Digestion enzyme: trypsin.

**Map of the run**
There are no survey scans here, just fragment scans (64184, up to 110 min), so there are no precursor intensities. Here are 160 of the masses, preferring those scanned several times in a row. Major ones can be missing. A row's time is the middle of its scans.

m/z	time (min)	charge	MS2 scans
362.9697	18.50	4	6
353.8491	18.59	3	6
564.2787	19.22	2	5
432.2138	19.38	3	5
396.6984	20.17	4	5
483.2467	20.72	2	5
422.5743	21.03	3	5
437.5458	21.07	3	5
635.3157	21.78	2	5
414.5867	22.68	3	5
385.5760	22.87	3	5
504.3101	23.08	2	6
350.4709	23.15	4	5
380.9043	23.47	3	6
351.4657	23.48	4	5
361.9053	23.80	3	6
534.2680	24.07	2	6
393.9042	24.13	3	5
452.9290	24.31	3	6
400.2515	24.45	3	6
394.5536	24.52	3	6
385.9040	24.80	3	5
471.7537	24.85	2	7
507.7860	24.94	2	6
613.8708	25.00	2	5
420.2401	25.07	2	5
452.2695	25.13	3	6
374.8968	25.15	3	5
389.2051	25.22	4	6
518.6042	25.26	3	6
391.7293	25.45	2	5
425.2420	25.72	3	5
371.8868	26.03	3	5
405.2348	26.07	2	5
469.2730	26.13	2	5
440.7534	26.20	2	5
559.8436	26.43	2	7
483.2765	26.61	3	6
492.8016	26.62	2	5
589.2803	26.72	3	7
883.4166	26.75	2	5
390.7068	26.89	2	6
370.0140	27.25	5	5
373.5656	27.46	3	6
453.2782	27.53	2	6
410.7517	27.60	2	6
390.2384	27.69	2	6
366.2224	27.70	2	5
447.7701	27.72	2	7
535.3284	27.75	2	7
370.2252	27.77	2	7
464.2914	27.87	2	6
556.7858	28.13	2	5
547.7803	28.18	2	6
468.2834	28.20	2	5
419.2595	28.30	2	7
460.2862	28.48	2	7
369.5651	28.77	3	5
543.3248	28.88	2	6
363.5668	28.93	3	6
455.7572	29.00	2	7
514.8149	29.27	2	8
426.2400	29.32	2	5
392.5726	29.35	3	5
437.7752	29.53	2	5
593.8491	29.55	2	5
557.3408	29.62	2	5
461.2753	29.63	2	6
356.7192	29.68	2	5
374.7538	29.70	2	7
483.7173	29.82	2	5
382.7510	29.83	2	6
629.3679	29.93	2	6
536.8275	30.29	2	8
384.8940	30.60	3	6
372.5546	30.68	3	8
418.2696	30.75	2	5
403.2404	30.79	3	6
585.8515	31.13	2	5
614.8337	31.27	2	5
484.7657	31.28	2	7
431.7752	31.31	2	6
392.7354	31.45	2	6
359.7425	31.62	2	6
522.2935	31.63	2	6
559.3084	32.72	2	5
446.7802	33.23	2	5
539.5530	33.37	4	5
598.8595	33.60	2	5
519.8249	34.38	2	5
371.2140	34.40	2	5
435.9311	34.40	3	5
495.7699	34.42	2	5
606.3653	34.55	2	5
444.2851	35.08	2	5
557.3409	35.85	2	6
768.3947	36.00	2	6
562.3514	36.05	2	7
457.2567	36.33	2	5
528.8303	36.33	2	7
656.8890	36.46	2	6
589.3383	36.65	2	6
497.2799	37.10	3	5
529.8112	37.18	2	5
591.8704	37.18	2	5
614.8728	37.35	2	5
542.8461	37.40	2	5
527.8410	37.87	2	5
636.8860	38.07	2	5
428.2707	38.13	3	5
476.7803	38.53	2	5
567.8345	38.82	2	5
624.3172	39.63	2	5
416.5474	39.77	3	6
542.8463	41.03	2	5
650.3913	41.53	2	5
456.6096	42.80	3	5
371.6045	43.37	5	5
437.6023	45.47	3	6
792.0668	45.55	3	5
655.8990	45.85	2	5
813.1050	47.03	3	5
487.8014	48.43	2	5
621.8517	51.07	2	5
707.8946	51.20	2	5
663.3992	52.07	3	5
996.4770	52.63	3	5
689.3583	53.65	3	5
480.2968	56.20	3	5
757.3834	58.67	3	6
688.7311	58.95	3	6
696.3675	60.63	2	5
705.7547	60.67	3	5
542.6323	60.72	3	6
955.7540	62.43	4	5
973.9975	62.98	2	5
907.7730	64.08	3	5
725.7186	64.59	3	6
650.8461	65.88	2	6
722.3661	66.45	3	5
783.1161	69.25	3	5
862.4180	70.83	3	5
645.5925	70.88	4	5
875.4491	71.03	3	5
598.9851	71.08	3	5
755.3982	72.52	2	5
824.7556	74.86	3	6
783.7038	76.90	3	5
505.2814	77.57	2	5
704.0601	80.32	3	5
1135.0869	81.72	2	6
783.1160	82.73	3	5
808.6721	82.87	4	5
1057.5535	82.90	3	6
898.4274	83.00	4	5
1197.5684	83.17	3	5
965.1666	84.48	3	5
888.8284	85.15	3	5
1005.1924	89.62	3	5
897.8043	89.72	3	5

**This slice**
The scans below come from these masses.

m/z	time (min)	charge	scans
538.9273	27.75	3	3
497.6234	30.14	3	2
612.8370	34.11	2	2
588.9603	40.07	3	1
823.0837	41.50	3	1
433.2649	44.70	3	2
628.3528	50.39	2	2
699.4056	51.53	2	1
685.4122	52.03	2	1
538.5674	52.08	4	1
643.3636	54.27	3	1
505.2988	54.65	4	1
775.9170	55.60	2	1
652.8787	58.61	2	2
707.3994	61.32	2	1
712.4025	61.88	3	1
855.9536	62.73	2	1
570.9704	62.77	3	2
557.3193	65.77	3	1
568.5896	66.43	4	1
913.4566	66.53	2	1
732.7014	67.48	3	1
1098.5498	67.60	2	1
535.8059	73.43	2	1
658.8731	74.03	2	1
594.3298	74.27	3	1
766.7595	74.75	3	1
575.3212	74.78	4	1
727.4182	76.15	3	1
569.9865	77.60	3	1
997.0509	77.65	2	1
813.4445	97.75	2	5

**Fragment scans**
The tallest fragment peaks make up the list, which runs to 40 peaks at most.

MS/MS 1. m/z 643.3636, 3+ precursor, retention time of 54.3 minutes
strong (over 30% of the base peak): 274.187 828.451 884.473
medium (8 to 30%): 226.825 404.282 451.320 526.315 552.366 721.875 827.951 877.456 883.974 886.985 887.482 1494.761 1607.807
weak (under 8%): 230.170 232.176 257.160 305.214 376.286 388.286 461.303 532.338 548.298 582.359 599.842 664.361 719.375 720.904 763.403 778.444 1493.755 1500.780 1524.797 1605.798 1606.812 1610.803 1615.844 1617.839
Peptide: (+304.21)-VGATEDMK(+304.21)VDVR - 99%
Peak labels: 257.160 (y2-NH3) | 274.187 (y2) | 305.214 (tag ion) | 376.286 (a1) | 404.282 (b1) | 461.303 (b2) | 526.315 (y6++) | 532.338 (b3) | 720.904 (b8++) | 778.444 (internal-DMK(+304.21)V) | 827.951 (b10++) | 828.451 (b10++ M+1) | 877.456 (b6) | 1524.797 (y11)

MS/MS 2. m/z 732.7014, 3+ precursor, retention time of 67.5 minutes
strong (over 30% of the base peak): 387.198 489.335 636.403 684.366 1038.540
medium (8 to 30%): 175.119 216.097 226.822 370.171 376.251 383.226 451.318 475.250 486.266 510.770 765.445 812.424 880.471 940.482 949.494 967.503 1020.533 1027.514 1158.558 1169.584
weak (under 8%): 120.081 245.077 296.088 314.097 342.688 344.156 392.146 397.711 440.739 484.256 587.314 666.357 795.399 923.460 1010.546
Peptide: (+304.21)-ALFEDSAMSQQPTVPDR - 99%
Peak labels: 120.081 (F immonium) | 175.119 (y1) | 216.097 (internal-SQ) | 245.077 (internal-ED) | 342.688 (y6++) | 344.156 (internal-SQQ) | 370.171 (y3-NH3) | 376.251 (b1) | 387.198 (y3) | 392.146 (internal-FED) | 397.711 (y7-H2O++) | 486.266 (y4) | 489.335 (b2) | 587.314 (y5) | 636.403 (b3) | 666.357 (y6-H2O) | 684.366 (y6) | 765.445 (b4) | 795.399 (y7-NH3) | 812.424 (y7) | 880.471 (b5) | 923.460 (y8-NH3) | 940.482 (y8) | 949.494 (b6-H2O) | 967.503 (b6) | 1010.546 (a7) | 1020.533 (b7-H2O) | 1027.514 (y9) | 1038.540 (b7) | 1158.558 (y10) | 1169.584 (b8)

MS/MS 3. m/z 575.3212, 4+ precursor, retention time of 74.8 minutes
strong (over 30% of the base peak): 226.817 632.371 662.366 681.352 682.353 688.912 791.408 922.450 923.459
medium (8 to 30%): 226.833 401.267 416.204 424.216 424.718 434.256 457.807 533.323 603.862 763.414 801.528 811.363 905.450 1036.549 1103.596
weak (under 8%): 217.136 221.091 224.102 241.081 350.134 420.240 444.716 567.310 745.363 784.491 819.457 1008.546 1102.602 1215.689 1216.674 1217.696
Peptide: (+304.21)-EVEEMIGYEIPK(+304.21)PR - 99%
Peak labels: 221.091 (internal-GY) | 350.134 (internal-GYE) | 401.267 (y4++) | 434.256 (b1) | 457.807 (y5++) | 533.323 (b2) | 603.862 (y7++) | 632.371 (y8++) | 662.366 (b3) | 688.912 (y9++) | 763.414 (a4) | 784.491 (y4-NH3) | 791.408 (b4) | 801.528 (y4) | 922.450 (b5)

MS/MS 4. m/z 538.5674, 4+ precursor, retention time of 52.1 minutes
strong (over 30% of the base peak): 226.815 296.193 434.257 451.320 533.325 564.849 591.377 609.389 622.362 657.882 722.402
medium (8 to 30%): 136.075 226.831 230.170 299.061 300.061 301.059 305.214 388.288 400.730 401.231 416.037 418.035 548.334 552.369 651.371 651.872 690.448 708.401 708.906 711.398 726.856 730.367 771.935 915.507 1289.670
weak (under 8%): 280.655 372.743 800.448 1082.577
Peptide: (+304.21)-EVYK(+304.21)DAEVGTK(+304.21) - 99%
Peak labels: 136.075 (Y immonium) | 296.193 (y3-H2O++) | 305.214 (tag ion) | 434.257 (b1) | 451.320 (y1) | 533.325 (b2) | 548.334 (internal-K(+304.21)D) | 552.369 (y2) | 564.849 (b4++) | 591.377 (y3-H2O) | 609.389 (y3) | 622.362 (b5++) | 657.882 (b6++) | 690.448 (y4-H2O) | 711.398 (internal-YK(+304.21)D) | 722.402 (b7++) | 771.935 (b8++) | 800.448 (b9++)

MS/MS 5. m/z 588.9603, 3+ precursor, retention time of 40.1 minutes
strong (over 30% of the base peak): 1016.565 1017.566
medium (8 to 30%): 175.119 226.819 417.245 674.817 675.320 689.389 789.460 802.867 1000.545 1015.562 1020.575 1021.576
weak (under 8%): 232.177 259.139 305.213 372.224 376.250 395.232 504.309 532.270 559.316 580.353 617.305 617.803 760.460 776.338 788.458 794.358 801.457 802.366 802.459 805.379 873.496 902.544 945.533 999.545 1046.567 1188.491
Peptide: (+304.21)-RDVNEAEDDLER - 90%
Peak labels: 175.119 (y1) | 305.213 (tag ion) | 395.232 (b4++) | 417.245 (y3) | 532.270 (y4) | 559.316 (b2-NH3) | 617.305 (b8++) | 617.803 (b8++ M+1) | 674.817 (b9++) | 675.320 (b9++ M+1) | 776.338 (y6) | 789.460 (b4)

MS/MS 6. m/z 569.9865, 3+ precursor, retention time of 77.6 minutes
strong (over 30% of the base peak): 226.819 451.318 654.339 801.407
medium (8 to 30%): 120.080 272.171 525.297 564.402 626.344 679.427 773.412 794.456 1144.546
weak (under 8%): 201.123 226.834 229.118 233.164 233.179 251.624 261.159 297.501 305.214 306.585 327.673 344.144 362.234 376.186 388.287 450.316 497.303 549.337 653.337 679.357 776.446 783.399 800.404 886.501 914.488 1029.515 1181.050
Peptide: (+304.21)-GYEFIN(+0.98)DIK(+304.21) - 99%
Peak labels: 120.080 (F immonium) | 201.123 (internal-IN(+0.98)-CO) | 229.118 (internal-IN(+0.98)) | 233.164 (internal-FI-CO) | 261.159 (internal-FI) | 305.214 (tag ion) | 344.144 (internal-IN(+0.98)D) | 362.234 (b1) | 376.186 (internal-FIN(+0.98)) | 451.318 (y1) | 497.303 (a2) | 525.297 (b2) | 564.402 (y2) | 626.344 (a3) | 654.339 (b3) | 679.427 (y3) | 773.412 (a4) | 776.446 (y4-H2O) | 783.399 (b4-H2O) | 794.456 (y4) | 801.407 (b4) | 886.501 (a5) | 914.488 (b5) | 1029.515 (b6) | 1144.546 (b7)

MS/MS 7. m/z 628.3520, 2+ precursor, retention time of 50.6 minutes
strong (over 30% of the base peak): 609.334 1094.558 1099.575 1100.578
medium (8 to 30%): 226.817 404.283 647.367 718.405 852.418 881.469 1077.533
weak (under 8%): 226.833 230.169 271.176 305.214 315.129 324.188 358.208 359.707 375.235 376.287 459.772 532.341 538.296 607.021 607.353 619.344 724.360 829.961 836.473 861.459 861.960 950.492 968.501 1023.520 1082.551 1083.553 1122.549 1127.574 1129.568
Peptide: (+304.21)-VQDAYSLR - 99%
Peak labels: 271.176 (y2-NH3) | 305.214 (tag ion) | 315.129 (internal-QDA) | 358.208 (y3-NH3) | 375.235 (y3) | 376.287 (a1) | 404.283 (b1) | 532.341 (b2) | 538.296 (y4) | 609.334 (y5) | 619.344 (p-H2O++) | 647.367 (b3) | 718.405 (b4) | 724.360 (y6) | 852.418 (y7) | 881.469 (b5) | 950.492 (b6-H2O) | 968.501 (b6)

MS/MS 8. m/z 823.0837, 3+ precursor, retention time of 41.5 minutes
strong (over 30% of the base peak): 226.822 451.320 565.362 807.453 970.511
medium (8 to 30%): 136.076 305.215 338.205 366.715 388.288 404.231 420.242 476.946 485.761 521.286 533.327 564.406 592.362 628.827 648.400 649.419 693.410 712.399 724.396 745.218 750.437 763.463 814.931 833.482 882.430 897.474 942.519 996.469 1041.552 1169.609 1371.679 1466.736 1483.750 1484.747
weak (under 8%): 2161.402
Peptide: (+304.21)-STVTGGYAQSDAQGQM(+15.99)NK(+304.21) - 99%
Peak labels: 136.076 (Y immonium) | 305.215 (tag ion) | 451.320 (y1) | 565.362 (y2) | 592.362 (b3) | 648.400 (y3-CH4SO) | 693.410 (b4) | 712.399 (y3) | 750.437 (b5) | 807.453 (b6) | 833.482 (y5-CH4SO) | 897.474 (y5) | 942.519 (a7) | 970.511 (b7) | 1041.552 (b8) | 1169.609 (b9) | 1371.679 (b11)

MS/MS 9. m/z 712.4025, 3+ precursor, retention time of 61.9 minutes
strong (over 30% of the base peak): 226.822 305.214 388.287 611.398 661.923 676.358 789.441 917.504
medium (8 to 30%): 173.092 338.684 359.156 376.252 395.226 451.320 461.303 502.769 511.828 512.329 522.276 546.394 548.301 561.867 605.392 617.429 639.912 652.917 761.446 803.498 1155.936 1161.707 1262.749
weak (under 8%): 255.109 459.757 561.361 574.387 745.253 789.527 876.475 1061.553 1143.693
Peptide: (+304.21)-AGDQIQSGVDAAIK(+304.21)PG - 99%
Peak labels: 173.092 (y2) | 305.214 (tag ion) | 359.156 (internal-SGVD) | 376.252 (b1) | 548.301 (b3) | 605.392 (y3) | 617.429 (internal-AIK(+304.21)) | 676.358 (b4) | 761.446 (a5) | 789.441 (b5) | 917.504 (b6) | 1061.553 (b8)

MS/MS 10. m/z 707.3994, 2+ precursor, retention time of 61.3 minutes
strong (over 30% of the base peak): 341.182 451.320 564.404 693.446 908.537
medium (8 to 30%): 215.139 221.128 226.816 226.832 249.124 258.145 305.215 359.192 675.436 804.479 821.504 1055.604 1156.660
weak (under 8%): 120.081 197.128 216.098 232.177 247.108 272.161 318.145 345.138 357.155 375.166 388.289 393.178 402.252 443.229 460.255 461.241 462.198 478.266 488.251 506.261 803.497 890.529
Peptide: SGITFSQELK(+304.21) - 99%
Peak labels: 120.081 (F immonium) | 197.128 (internal-IT-H2O) | 215.139 (internal-IT) | 216.098 (internal-SQ) | 221.128 (internal-TF-CO) | 249.124 (internal-TF) | 258.145 (b3) | 272.161 (internal-GIT) | 305.215 (tag ion) | 341.182 (b4-H2O) | 345.138 (internal-SQE) | 359.192 (b4) | 451.320 (y1) | 478.266 (a5) | 488.251 (b5-H2O) | 506.261 (b5) | 564.404 (y2) | 675.436 (y3-H2O) | 693.446 (y3) | 803.497 (y4-H2O) | 804.479 (y4-NH3) | 821.504 (y4) | 890.529 (y5-H2O) | 908.537 (y5) | 1055.604 (y6) | 1156.660 (y7)

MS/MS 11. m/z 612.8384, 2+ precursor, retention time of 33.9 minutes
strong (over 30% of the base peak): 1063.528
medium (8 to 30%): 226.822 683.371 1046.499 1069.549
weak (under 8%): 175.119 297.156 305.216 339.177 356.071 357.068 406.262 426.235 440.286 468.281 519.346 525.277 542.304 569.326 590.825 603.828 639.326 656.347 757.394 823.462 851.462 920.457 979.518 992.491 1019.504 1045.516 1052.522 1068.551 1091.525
Peptide: (+304.21)-YTNPAQAR - 99%
Peak labels: 175.119 (y1) | 297.156 (internal-PAQ) | 305.216 (tag ion) | 440.286 (a1) | 468.281 (b1) | 525.277 (y5-NH3) | 542.304 (y5) | 569.326 (b2) | 603.828 (p-H2O++) | 639.326 (y6-NH3) | 656.347 (y6) | 683.371 (b3) | 757.394 (y7) | 823.462 (a5) | 851.462 (b5) | 979.518 (b6)

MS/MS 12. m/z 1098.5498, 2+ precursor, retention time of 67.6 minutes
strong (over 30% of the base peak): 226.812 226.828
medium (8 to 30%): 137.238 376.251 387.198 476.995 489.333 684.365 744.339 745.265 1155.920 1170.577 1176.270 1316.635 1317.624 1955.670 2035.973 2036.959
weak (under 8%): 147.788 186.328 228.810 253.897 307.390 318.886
Same neutral mass as scan 2, at another charge and at about the same time. The peaks in common include that scan's b1, b2, y3 and y6.
Peptide: (+304.21)-ALFEDSAMSQQPTVPDR - 90%
Peak labels: 376.251 (b1) | 387.198 (y3) | 489.333 (b2) | 684.365 (y6) | 1316.635 (y12)

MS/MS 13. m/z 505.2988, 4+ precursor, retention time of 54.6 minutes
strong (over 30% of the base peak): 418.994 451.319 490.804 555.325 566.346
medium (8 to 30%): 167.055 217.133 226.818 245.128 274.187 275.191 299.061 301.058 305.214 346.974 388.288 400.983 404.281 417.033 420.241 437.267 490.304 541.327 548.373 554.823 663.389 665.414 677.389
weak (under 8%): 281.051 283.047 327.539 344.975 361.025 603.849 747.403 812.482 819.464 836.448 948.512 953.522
Peptide: (+304.21)-DQK(+304.21)EPFVDK(+304.21) - 99%
Peak labels: 217.133 (internal-PF-CO) | 245.128 (internal-PF) | 305.214 (tag ion) | 420.241 (b1) | 451.319 (y1) | 490.804 (b3++) | 555.325 (b4++) | 566.346 (y2) | 603.849 (b5++) | 665.414 (y3) | 677.389 (b6++) | 812.482 (y4)

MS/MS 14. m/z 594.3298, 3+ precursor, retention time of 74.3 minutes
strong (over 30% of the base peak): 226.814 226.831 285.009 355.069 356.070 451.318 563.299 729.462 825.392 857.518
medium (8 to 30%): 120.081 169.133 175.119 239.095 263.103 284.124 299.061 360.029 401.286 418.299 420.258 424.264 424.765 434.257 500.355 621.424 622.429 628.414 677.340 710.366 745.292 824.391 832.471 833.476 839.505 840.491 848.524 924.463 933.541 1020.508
Peptide: (+304.21)-EEFDVQTQVLLR - 99%
Peak labels: 120.081 (F immonium) | 175.119 (y1) | 401.286 (y3) | 420.258 (y7-H2O++) | 434.257 (b1) | 500.355 (y4) | 563.299 (b2) | 628.414 (y5) | 710.366 (b3) | 729.462 (y6) | 825.392 (b4) | 839.505 (y7-H2O) | 840.491 (y7-NH3) | 857.518 (y7) | 924.463 (b5)

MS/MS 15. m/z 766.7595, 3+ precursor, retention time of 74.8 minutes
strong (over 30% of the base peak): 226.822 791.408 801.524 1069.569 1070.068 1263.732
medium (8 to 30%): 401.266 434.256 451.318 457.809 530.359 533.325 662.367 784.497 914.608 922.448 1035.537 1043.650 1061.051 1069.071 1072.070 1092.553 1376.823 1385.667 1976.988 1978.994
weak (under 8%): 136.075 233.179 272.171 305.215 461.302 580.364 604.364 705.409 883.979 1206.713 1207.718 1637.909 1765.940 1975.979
Same neutral mass as scan 3, in a different charge state and at about the same time. Recurring here: scan 3's b1, b2, b3, b4, b5, y4, y4++ and y5++.
Peptide: (+304.21)-EVEEMIGYEIPK(+304.21)PR - 99%
Peak labels: 136.075 (Y immonium) | 272.171 (y2) | 305.215 (tag ion) | 401.266 (y4++) | 434.256 (b1) | 457.809 (y5++) | 530.359 (internal-PK(+304.21)) | 533.325 (b2) | 662.367 (b3) | 784.497 (y4-NH3) | 791.408 (b4) | 801.524 (y4) | 914.608 (y5) | 922.448 (b5) | 1035.537 (b6) | 1043.650 (y6) | 1092.553 (b7) | 1206.713 (y7) | 1207.718 (y7 M+1) | 1263.732 (y8) | 1376.823 (y9) | 1765.940 (y12)

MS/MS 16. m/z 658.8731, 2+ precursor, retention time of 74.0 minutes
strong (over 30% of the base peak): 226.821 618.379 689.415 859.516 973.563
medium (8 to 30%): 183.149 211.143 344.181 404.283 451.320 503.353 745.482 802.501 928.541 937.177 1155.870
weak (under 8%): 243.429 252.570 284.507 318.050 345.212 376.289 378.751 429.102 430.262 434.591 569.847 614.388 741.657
Peptide: (+304.21)-VVDALGNPID - 99%
Peak labels: 183.149 (internal-PI-CO) | 211.143 (internal-PI) | 344.181 (y3) | 376.289 (a1) | 404.283 (b1) | 503.353 (b2) | 618.379 (b3) | 689.415 (b4) | 802.501 (b5) | 859.516 (b6) | 973.563 (b7)

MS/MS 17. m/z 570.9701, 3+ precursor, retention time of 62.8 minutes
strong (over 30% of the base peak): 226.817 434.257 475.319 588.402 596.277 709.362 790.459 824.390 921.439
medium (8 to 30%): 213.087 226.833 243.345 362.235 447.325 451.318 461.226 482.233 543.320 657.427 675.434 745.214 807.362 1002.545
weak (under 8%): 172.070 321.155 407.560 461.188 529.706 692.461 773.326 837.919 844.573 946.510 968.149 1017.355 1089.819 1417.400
Peptide: (+304.21)-GLISDPDLNGSYR - 99%
Peak labels: 172.070 (internal-NG) | 213.087 (internal-DP) | 321.155 (y2-NH3) | 362.235 (b1) | 447.325 (a2) | 461.226 (y8++) | 475.319 (b2) | 482.233 (y4) | 588.402 (b3) | 596.277 (y5) | 657.427 (b4-H2O) | 675.434 (b4) | 709.362 (y6) | 790.459 (b5) | 807.362 (y7-NH3) | 824.390 (y7) | 921.439 (y8) | 1002.545 (b7)

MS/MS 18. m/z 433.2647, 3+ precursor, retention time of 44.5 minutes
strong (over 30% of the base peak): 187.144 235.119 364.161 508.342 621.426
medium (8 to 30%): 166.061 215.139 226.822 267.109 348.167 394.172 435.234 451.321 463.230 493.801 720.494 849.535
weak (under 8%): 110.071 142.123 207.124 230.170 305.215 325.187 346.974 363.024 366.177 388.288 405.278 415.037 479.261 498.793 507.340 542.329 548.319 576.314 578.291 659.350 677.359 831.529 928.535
Peptide: TIPHEVIGK(+304.21) - 99%
Peak labels: 110.071 (H immonium) | 187.144 (a2) | 207.124 (internal-PH-CO) | 215.139 (b2) | 235.119 (internal-PH) | 267.109 (internal-HE) | 305.215 (tag ion) | 348.167 (internal-HEV-H2O) | 364.161 (internal-PHE) | 366.177 (internal-HEV) | 451.321 (y1) | 463.230 (internal-PHEV) | 479.261 (internal-HEVI) | 493.801 (y6++) | 508.342 (y2) | 542.329 (y7++) | 576.314 (internal-PHEVI) | 578.291 (b5) | 621.426 (y3) | 659.350 (b6-H2O) | 677.359 (b6) | 720.494 (y4) | 831.529 (y5-H2O) | 849.535 (y5)

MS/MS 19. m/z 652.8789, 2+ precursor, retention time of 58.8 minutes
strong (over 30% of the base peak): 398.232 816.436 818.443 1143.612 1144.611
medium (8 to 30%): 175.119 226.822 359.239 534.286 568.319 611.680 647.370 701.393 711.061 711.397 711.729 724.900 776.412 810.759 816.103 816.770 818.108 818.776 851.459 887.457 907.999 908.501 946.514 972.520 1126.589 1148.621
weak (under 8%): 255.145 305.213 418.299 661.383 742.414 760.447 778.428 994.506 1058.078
Peptide: (+304.21)-LGEGVGELAR - 90%
Peak labels: 175.119 (y1) | 305.213 (tag ion) | 359.239 (y3) | 418.299 (b1) | 661.383 (b4) | 701.393 (y7) | 760.447 (b5) | 887.457 (y9) | 946.514 (b7)

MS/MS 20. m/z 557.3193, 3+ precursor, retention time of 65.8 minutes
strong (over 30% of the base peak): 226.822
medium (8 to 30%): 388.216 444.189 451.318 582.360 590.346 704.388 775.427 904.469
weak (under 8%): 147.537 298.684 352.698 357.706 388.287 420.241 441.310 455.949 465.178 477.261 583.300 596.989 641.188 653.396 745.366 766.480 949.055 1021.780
Peptide: (+304.21)-N(+0.98)GINAELAMK(+304.21) - 99%
Peak labels: 420.241 (b1) | 451.318 (y1) | 477.261 (b2) | 582.360 (y2) | 590.346 (b3) | 653.396 (y3) | 704.388 (b4) | 766.480 (y4) | 775.427 (b5) | 904.469 (b6)

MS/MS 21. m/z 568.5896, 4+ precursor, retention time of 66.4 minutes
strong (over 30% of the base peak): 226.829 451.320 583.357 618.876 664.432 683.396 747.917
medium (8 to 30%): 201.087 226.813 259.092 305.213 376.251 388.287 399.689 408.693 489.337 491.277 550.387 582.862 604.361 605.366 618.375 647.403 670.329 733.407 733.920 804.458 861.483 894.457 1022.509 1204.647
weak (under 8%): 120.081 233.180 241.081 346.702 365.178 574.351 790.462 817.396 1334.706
Peptide: (+304.21)-ALEDK(+304.21)AEELNVK(+304.21) - 99%
Peak labels: 201.087 (internal-AE) | 241.081 (internal-EE-H2O) | 259.092 (internal-EE) | 305.213 (tag ion) | 376.251 (b1) | 451.320 (y1) | 489.337 (b2) | 550.387 (y2) | 574.351 (b5-H2O++) | 583.357 (b5++) | 618.375 (b3) | 618.876 (b6++) | 647.403 (y3-NH3) | 664.432 (y3) | 683.396 (b7++) | 733.407 (b4) | 747.917 (b8++) | 790.462 (internal-LEDK(+304.21)) | 804.458 (b9++) | 861.483 (b10++)

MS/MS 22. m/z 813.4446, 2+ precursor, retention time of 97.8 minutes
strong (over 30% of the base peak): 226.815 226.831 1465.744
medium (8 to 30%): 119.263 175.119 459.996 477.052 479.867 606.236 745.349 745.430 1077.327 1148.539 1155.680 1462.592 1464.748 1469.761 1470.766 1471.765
Peptide: no reliable match

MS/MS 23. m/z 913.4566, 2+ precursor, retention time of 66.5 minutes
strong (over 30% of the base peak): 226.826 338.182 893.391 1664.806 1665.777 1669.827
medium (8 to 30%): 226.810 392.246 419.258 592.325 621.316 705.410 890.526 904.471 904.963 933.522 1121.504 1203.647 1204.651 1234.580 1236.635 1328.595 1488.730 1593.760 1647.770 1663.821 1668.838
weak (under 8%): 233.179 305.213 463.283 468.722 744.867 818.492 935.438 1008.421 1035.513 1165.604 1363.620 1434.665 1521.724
Peptide: (+304.21)-SAELLDTMAHDYR - 99%
Peak labels: 305.213 (tag ion) | 338.182 (y2) | 392.246 (b1) | 463.283 (b2) | 592.325 (b3) | 705.410 (b4) | 744.867 (b11++) | 818.492 (b5) | 893.391 (y7) | 933.522 (b6) | 1008.421 (y8) | 1121.504 (y9) | 1165.604 (b8) | 1234.580 (y10) | 1236.635 (b9) | 1363.620 (y11) | 1434.665 (y12) | 1488.730 (b11)

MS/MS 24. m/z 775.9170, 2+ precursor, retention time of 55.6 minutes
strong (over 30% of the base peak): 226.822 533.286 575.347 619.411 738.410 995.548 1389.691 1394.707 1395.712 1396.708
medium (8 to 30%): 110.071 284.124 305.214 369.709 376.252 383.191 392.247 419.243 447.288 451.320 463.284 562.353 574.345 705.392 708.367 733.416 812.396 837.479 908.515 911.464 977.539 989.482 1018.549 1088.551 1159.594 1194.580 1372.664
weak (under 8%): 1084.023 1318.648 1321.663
Peptide: (+304.21)-SAVGNIGDMQVR - 90%
Peak labels: 305.214 (tag ion) | 392.247 (b1) | 463.284 (b2) | 533.286 (y4) | 562.353 (b3) | 733.416 (b5) | 989.482 (y9) | 1018.549 (b8) | 1088.551 (y10) | 1159.594 (y11)

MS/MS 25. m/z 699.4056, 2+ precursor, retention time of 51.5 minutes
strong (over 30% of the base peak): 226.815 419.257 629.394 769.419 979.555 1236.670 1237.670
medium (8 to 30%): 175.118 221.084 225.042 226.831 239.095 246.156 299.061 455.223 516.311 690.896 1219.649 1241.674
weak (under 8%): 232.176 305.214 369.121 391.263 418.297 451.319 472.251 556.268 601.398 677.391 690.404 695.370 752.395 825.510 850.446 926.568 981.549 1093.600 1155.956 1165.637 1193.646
Peptide: (+304.21)-NPIPVTPEAR - 99%
Peak labels: 175.118 (y1) | 246.156 (y2) | 305.214 (tag ion) | 391.263 (a1) | 419.257 (b1) | 455.223 (y4-NH3) | 472.251 (y4) | 516.311 (b2) | 556.268 (y5-NH3) | 601.398 (a3) | 629.394 (b3) | 690.404 (p-H2O++) | 690.896 (p-NH3++) | 752.395 (y7-NH3) | 769.419 (y7) | 825.510 (b5) | 926.568 (b6) | 979.555 (y9)

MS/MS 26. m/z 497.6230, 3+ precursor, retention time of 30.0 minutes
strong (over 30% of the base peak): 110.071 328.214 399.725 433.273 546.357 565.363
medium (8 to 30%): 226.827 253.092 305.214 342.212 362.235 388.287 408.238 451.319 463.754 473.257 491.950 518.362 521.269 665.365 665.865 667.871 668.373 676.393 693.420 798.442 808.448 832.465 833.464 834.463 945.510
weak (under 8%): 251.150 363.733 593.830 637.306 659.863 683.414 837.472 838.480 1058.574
Peptide: (+304.21)-QIHDQNK(+304.21) - 99%
Peak labels: 110.071 (H immonium) | 251.150 (internal-IH) | 253.092 (internal-HD) | 305.214 (tag ion) | 342.212 (b3++) | 399.725 (b4++) | 433.273 (b1) | 451.319 (y1) | 463.754 (b5++) | 473.257 (y5++) | 491.950 (p-NH3+++) | 518.362 (a2) | 546.357 (b2) | 565.363 (y2) | 676.393 (y3-NH3) | 683.414 (b3) | 693.420 (y3) | 798.442 (b4) | 808.448 (y4) | 945.510 (y5)

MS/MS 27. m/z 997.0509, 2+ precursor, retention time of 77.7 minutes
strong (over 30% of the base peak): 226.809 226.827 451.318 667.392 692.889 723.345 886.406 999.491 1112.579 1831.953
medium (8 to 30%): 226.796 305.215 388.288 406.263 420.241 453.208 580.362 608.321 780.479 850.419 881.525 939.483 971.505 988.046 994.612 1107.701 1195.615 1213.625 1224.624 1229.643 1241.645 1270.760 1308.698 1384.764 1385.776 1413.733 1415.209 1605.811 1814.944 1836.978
Peptide: (+304.21)-TSDDYLLTLSEK(+304.21) - 99%
Peak labels: 305.215 (tag ion) | 406.263 (b1) | 451.318 (y1) | 580.362 (y2) | 608.321 (b3) | 667.392 (y3) | 723.345 (b4) | 780.479 (y4) | 881.525 (y5) | 886.406 (b5) | 971.505 (a6) | 988.046 (p-H2O++) | 994.612 (y6) | 999.491 (b6) | 1107.701 (y7) | 1112.579 (b7) | 1195.615 (b8-H2O) | 1213.625 (b8) | 1270.760 (y8) | 1308.698 (b9-H2O) | 1385.776 (y9) | 1413.733 (b10)

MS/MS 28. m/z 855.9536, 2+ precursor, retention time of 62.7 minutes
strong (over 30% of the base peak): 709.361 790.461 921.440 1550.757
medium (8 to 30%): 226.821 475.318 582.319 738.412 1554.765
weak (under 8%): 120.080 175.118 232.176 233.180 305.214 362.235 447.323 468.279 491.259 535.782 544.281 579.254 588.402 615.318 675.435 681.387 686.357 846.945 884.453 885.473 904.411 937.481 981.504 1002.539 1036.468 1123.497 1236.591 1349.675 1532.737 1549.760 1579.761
The same neutral mass as scan 17, in a different charge state and at about the same time. Shared peaks include that scan's b1, b2, b3, b4, b5, b7, y6 and y8.
Peptide: (+304.21)-GLISDPDLNGSYR - 99%
Peak labels: 175.118 (y1) | 305.214 (tag ion) | 362.235 (b1) | 447.323 (a2) | 475.318 (b2) | 579.254 (y5-NH3) | 588.402 (b3) | 675.435 (b4) | 709.361 (y6) | 790.461 (b5) | 846.945 (p-H2O++) | 904.411 (y8-NH3) | 921.440 (y8) | 1002.539 (b7) | 1036.468 (y9) | 1123.497 (y10) | 1236.591 (y11) | 1349.675 (y12)

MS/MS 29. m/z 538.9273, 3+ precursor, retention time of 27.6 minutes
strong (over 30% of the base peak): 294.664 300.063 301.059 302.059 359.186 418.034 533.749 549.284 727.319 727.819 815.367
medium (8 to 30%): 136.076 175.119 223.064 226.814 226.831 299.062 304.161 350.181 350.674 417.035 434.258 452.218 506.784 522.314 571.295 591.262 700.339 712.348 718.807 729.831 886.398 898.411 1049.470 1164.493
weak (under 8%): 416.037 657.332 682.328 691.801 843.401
Peptide: (+304.21)-EDYADEQRER - 99%
Peak labels: 136.076 (Y immonium) | 175.119 (y1) | 294.664 (y4++) | 304.161 (y2) | 350.181 (y5-H2O++) | 350.674 (y5-NH3++) | 359.186 (y5++) | 434.258 (b1) | 452.218 (y7++) | 533.749 (y8++) | 549.284 (b2) | 571.295 (y4-NH3) | 591.262 (y9++) | 700.339 (y5-NH3) | 712.348 (b3) | 815.367 (y6-NH3) | 886.398 (y7-NH3) | 898.411 (b5) | 1049.470 (y8-NH3) | 1164.493 (y9-NH3)

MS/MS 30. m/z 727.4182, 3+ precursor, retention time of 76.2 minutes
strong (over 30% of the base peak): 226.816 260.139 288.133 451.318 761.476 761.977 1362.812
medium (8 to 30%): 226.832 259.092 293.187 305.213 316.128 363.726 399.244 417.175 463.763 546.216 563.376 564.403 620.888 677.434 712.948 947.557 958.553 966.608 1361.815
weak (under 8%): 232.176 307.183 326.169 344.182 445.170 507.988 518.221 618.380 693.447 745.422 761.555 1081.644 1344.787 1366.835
Peptide: TWEEIPALDK(+304.21)ELK(+304.21) - 99%
Peak labels: 259.092 (internal-EE) | 260.139 (a2) | 288.133 (b2) | 305.213 (tag ion) | 316.128 (internal-WE) | 417.175 (b3) | 445.170 (internal-WEE) | 451.318 (y1) | 518.221 (a4) | 546.216 (b4) | 563.376 (y4++) | 564.403 (y2) | 620.888 (y5++) | 677.434 (y6++) | 693.447 (y3) | 712.948 (y7++) | 761.476 (y8++) | 761.977 (y8++ M+1) | 958.553 (internal-PALDK(+304.21)E)

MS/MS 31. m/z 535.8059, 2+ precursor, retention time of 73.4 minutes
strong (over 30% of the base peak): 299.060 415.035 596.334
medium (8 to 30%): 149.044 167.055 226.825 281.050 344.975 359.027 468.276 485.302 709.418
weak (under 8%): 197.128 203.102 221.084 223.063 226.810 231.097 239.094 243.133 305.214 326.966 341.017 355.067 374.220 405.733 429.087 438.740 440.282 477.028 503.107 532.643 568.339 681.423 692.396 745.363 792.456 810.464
Peptide: unknown

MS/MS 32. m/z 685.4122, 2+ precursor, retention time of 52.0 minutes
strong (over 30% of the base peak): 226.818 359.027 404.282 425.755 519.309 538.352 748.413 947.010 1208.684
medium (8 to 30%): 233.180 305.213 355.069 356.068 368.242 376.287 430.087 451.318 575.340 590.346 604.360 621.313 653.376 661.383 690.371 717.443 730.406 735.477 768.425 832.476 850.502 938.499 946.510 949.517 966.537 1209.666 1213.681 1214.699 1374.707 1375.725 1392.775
Peptide: (+304.21)-VAELN(+0.98)SK(+304.21) - 99%
Peak labels: 305.213 (tag ion) | 376.287 (a1) | 404.282 (b1) | 451.318 (y1) | 538.352 (y2) | 604.360 (b3) | 653.376 (y3) | 717.443 (b4) | 832.476 (b5) | 949.517 (y6-NH3) | 966.537 (y6)

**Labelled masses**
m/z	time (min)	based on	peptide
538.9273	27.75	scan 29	(+304.21)-EDYADEQRER
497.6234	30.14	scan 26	(+304.21)-QIHDQNK(+304.21)
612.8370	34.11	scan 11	(+304.21)-YTNPAQAR
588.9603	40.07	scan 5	(+304.21)-RDVNEAEDDLER
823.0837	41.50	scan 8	(+304.21)-STVTGGYAQSDAQGQM(+15.99)NK(+304.21)
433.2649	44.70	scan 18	TIPHEVIGK(+304.21)
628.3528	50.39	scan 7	(+304.21)-VQDAYSLR
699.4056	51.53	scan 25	(+304.21)-NPIPVTPEAR
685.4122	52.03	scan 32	(+304.21)-VAELN(+0.98)SK(+304.21)
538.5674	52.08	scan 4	(+304.21)-EVYK(+304.21)DAEVGTK(+304.21)
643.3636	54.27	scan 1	(+304.21)-VGATEDMK(+304.21)VDVR
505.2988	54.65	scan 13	(+304.21)-DQK(+304.21)EPFVDK(+304.21)
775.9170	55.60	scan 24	(+304.21)-SAVGNIGDMQVR
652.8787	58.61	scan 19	(+304.21)-LGEGVGELAR
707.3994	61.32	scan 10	SGITFSQELK(+304.21)
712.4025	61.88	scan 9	(+304.21)-AGDQIQSGVDAAIK(+304.21)PG
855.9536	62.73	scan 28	(+304.21)-GLISDPDLNGSYR
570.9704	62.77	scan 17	(+304.21)-GLISDPDLNGSYR
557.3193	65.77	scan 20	(+304.21)-N(+0.98)GINAELAMK(+304.21)
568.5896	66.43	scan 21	(+304.21)-ALEDK(+304.21)AEELNVK(+304.21)
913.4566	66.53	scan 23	(+304.21)-SAELLDTMAHDYR
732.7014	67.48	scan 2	(+304.21)-ALFEDSAMSQQPTVPDR
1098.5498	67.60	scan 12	(+304.21)-ALFEDSAMSQQPTVPDR
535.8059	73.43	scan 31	unlabelled
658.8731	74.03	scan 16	(+304.21)-VVDALGNPID
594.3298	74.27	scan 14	(+304.21)-EEFDVQTQVLLR
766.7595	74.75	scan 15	(+304.21)-EVEEMIGYEIPK(+304.21)PR
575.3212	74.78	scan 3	(+304.21)-EVEEMIGYEIPK(+304.21)PR
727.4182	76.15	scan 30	TWEEIPALDK(+304.21)ELK(+304.21)
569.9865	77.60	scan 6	(+304.21)-GYEFIN(+0.98)DIK(+304.21)
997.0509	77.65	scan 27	(+304.21)-TSDDYLLTLSEK(+304.21)
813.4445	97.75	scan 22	unlabelled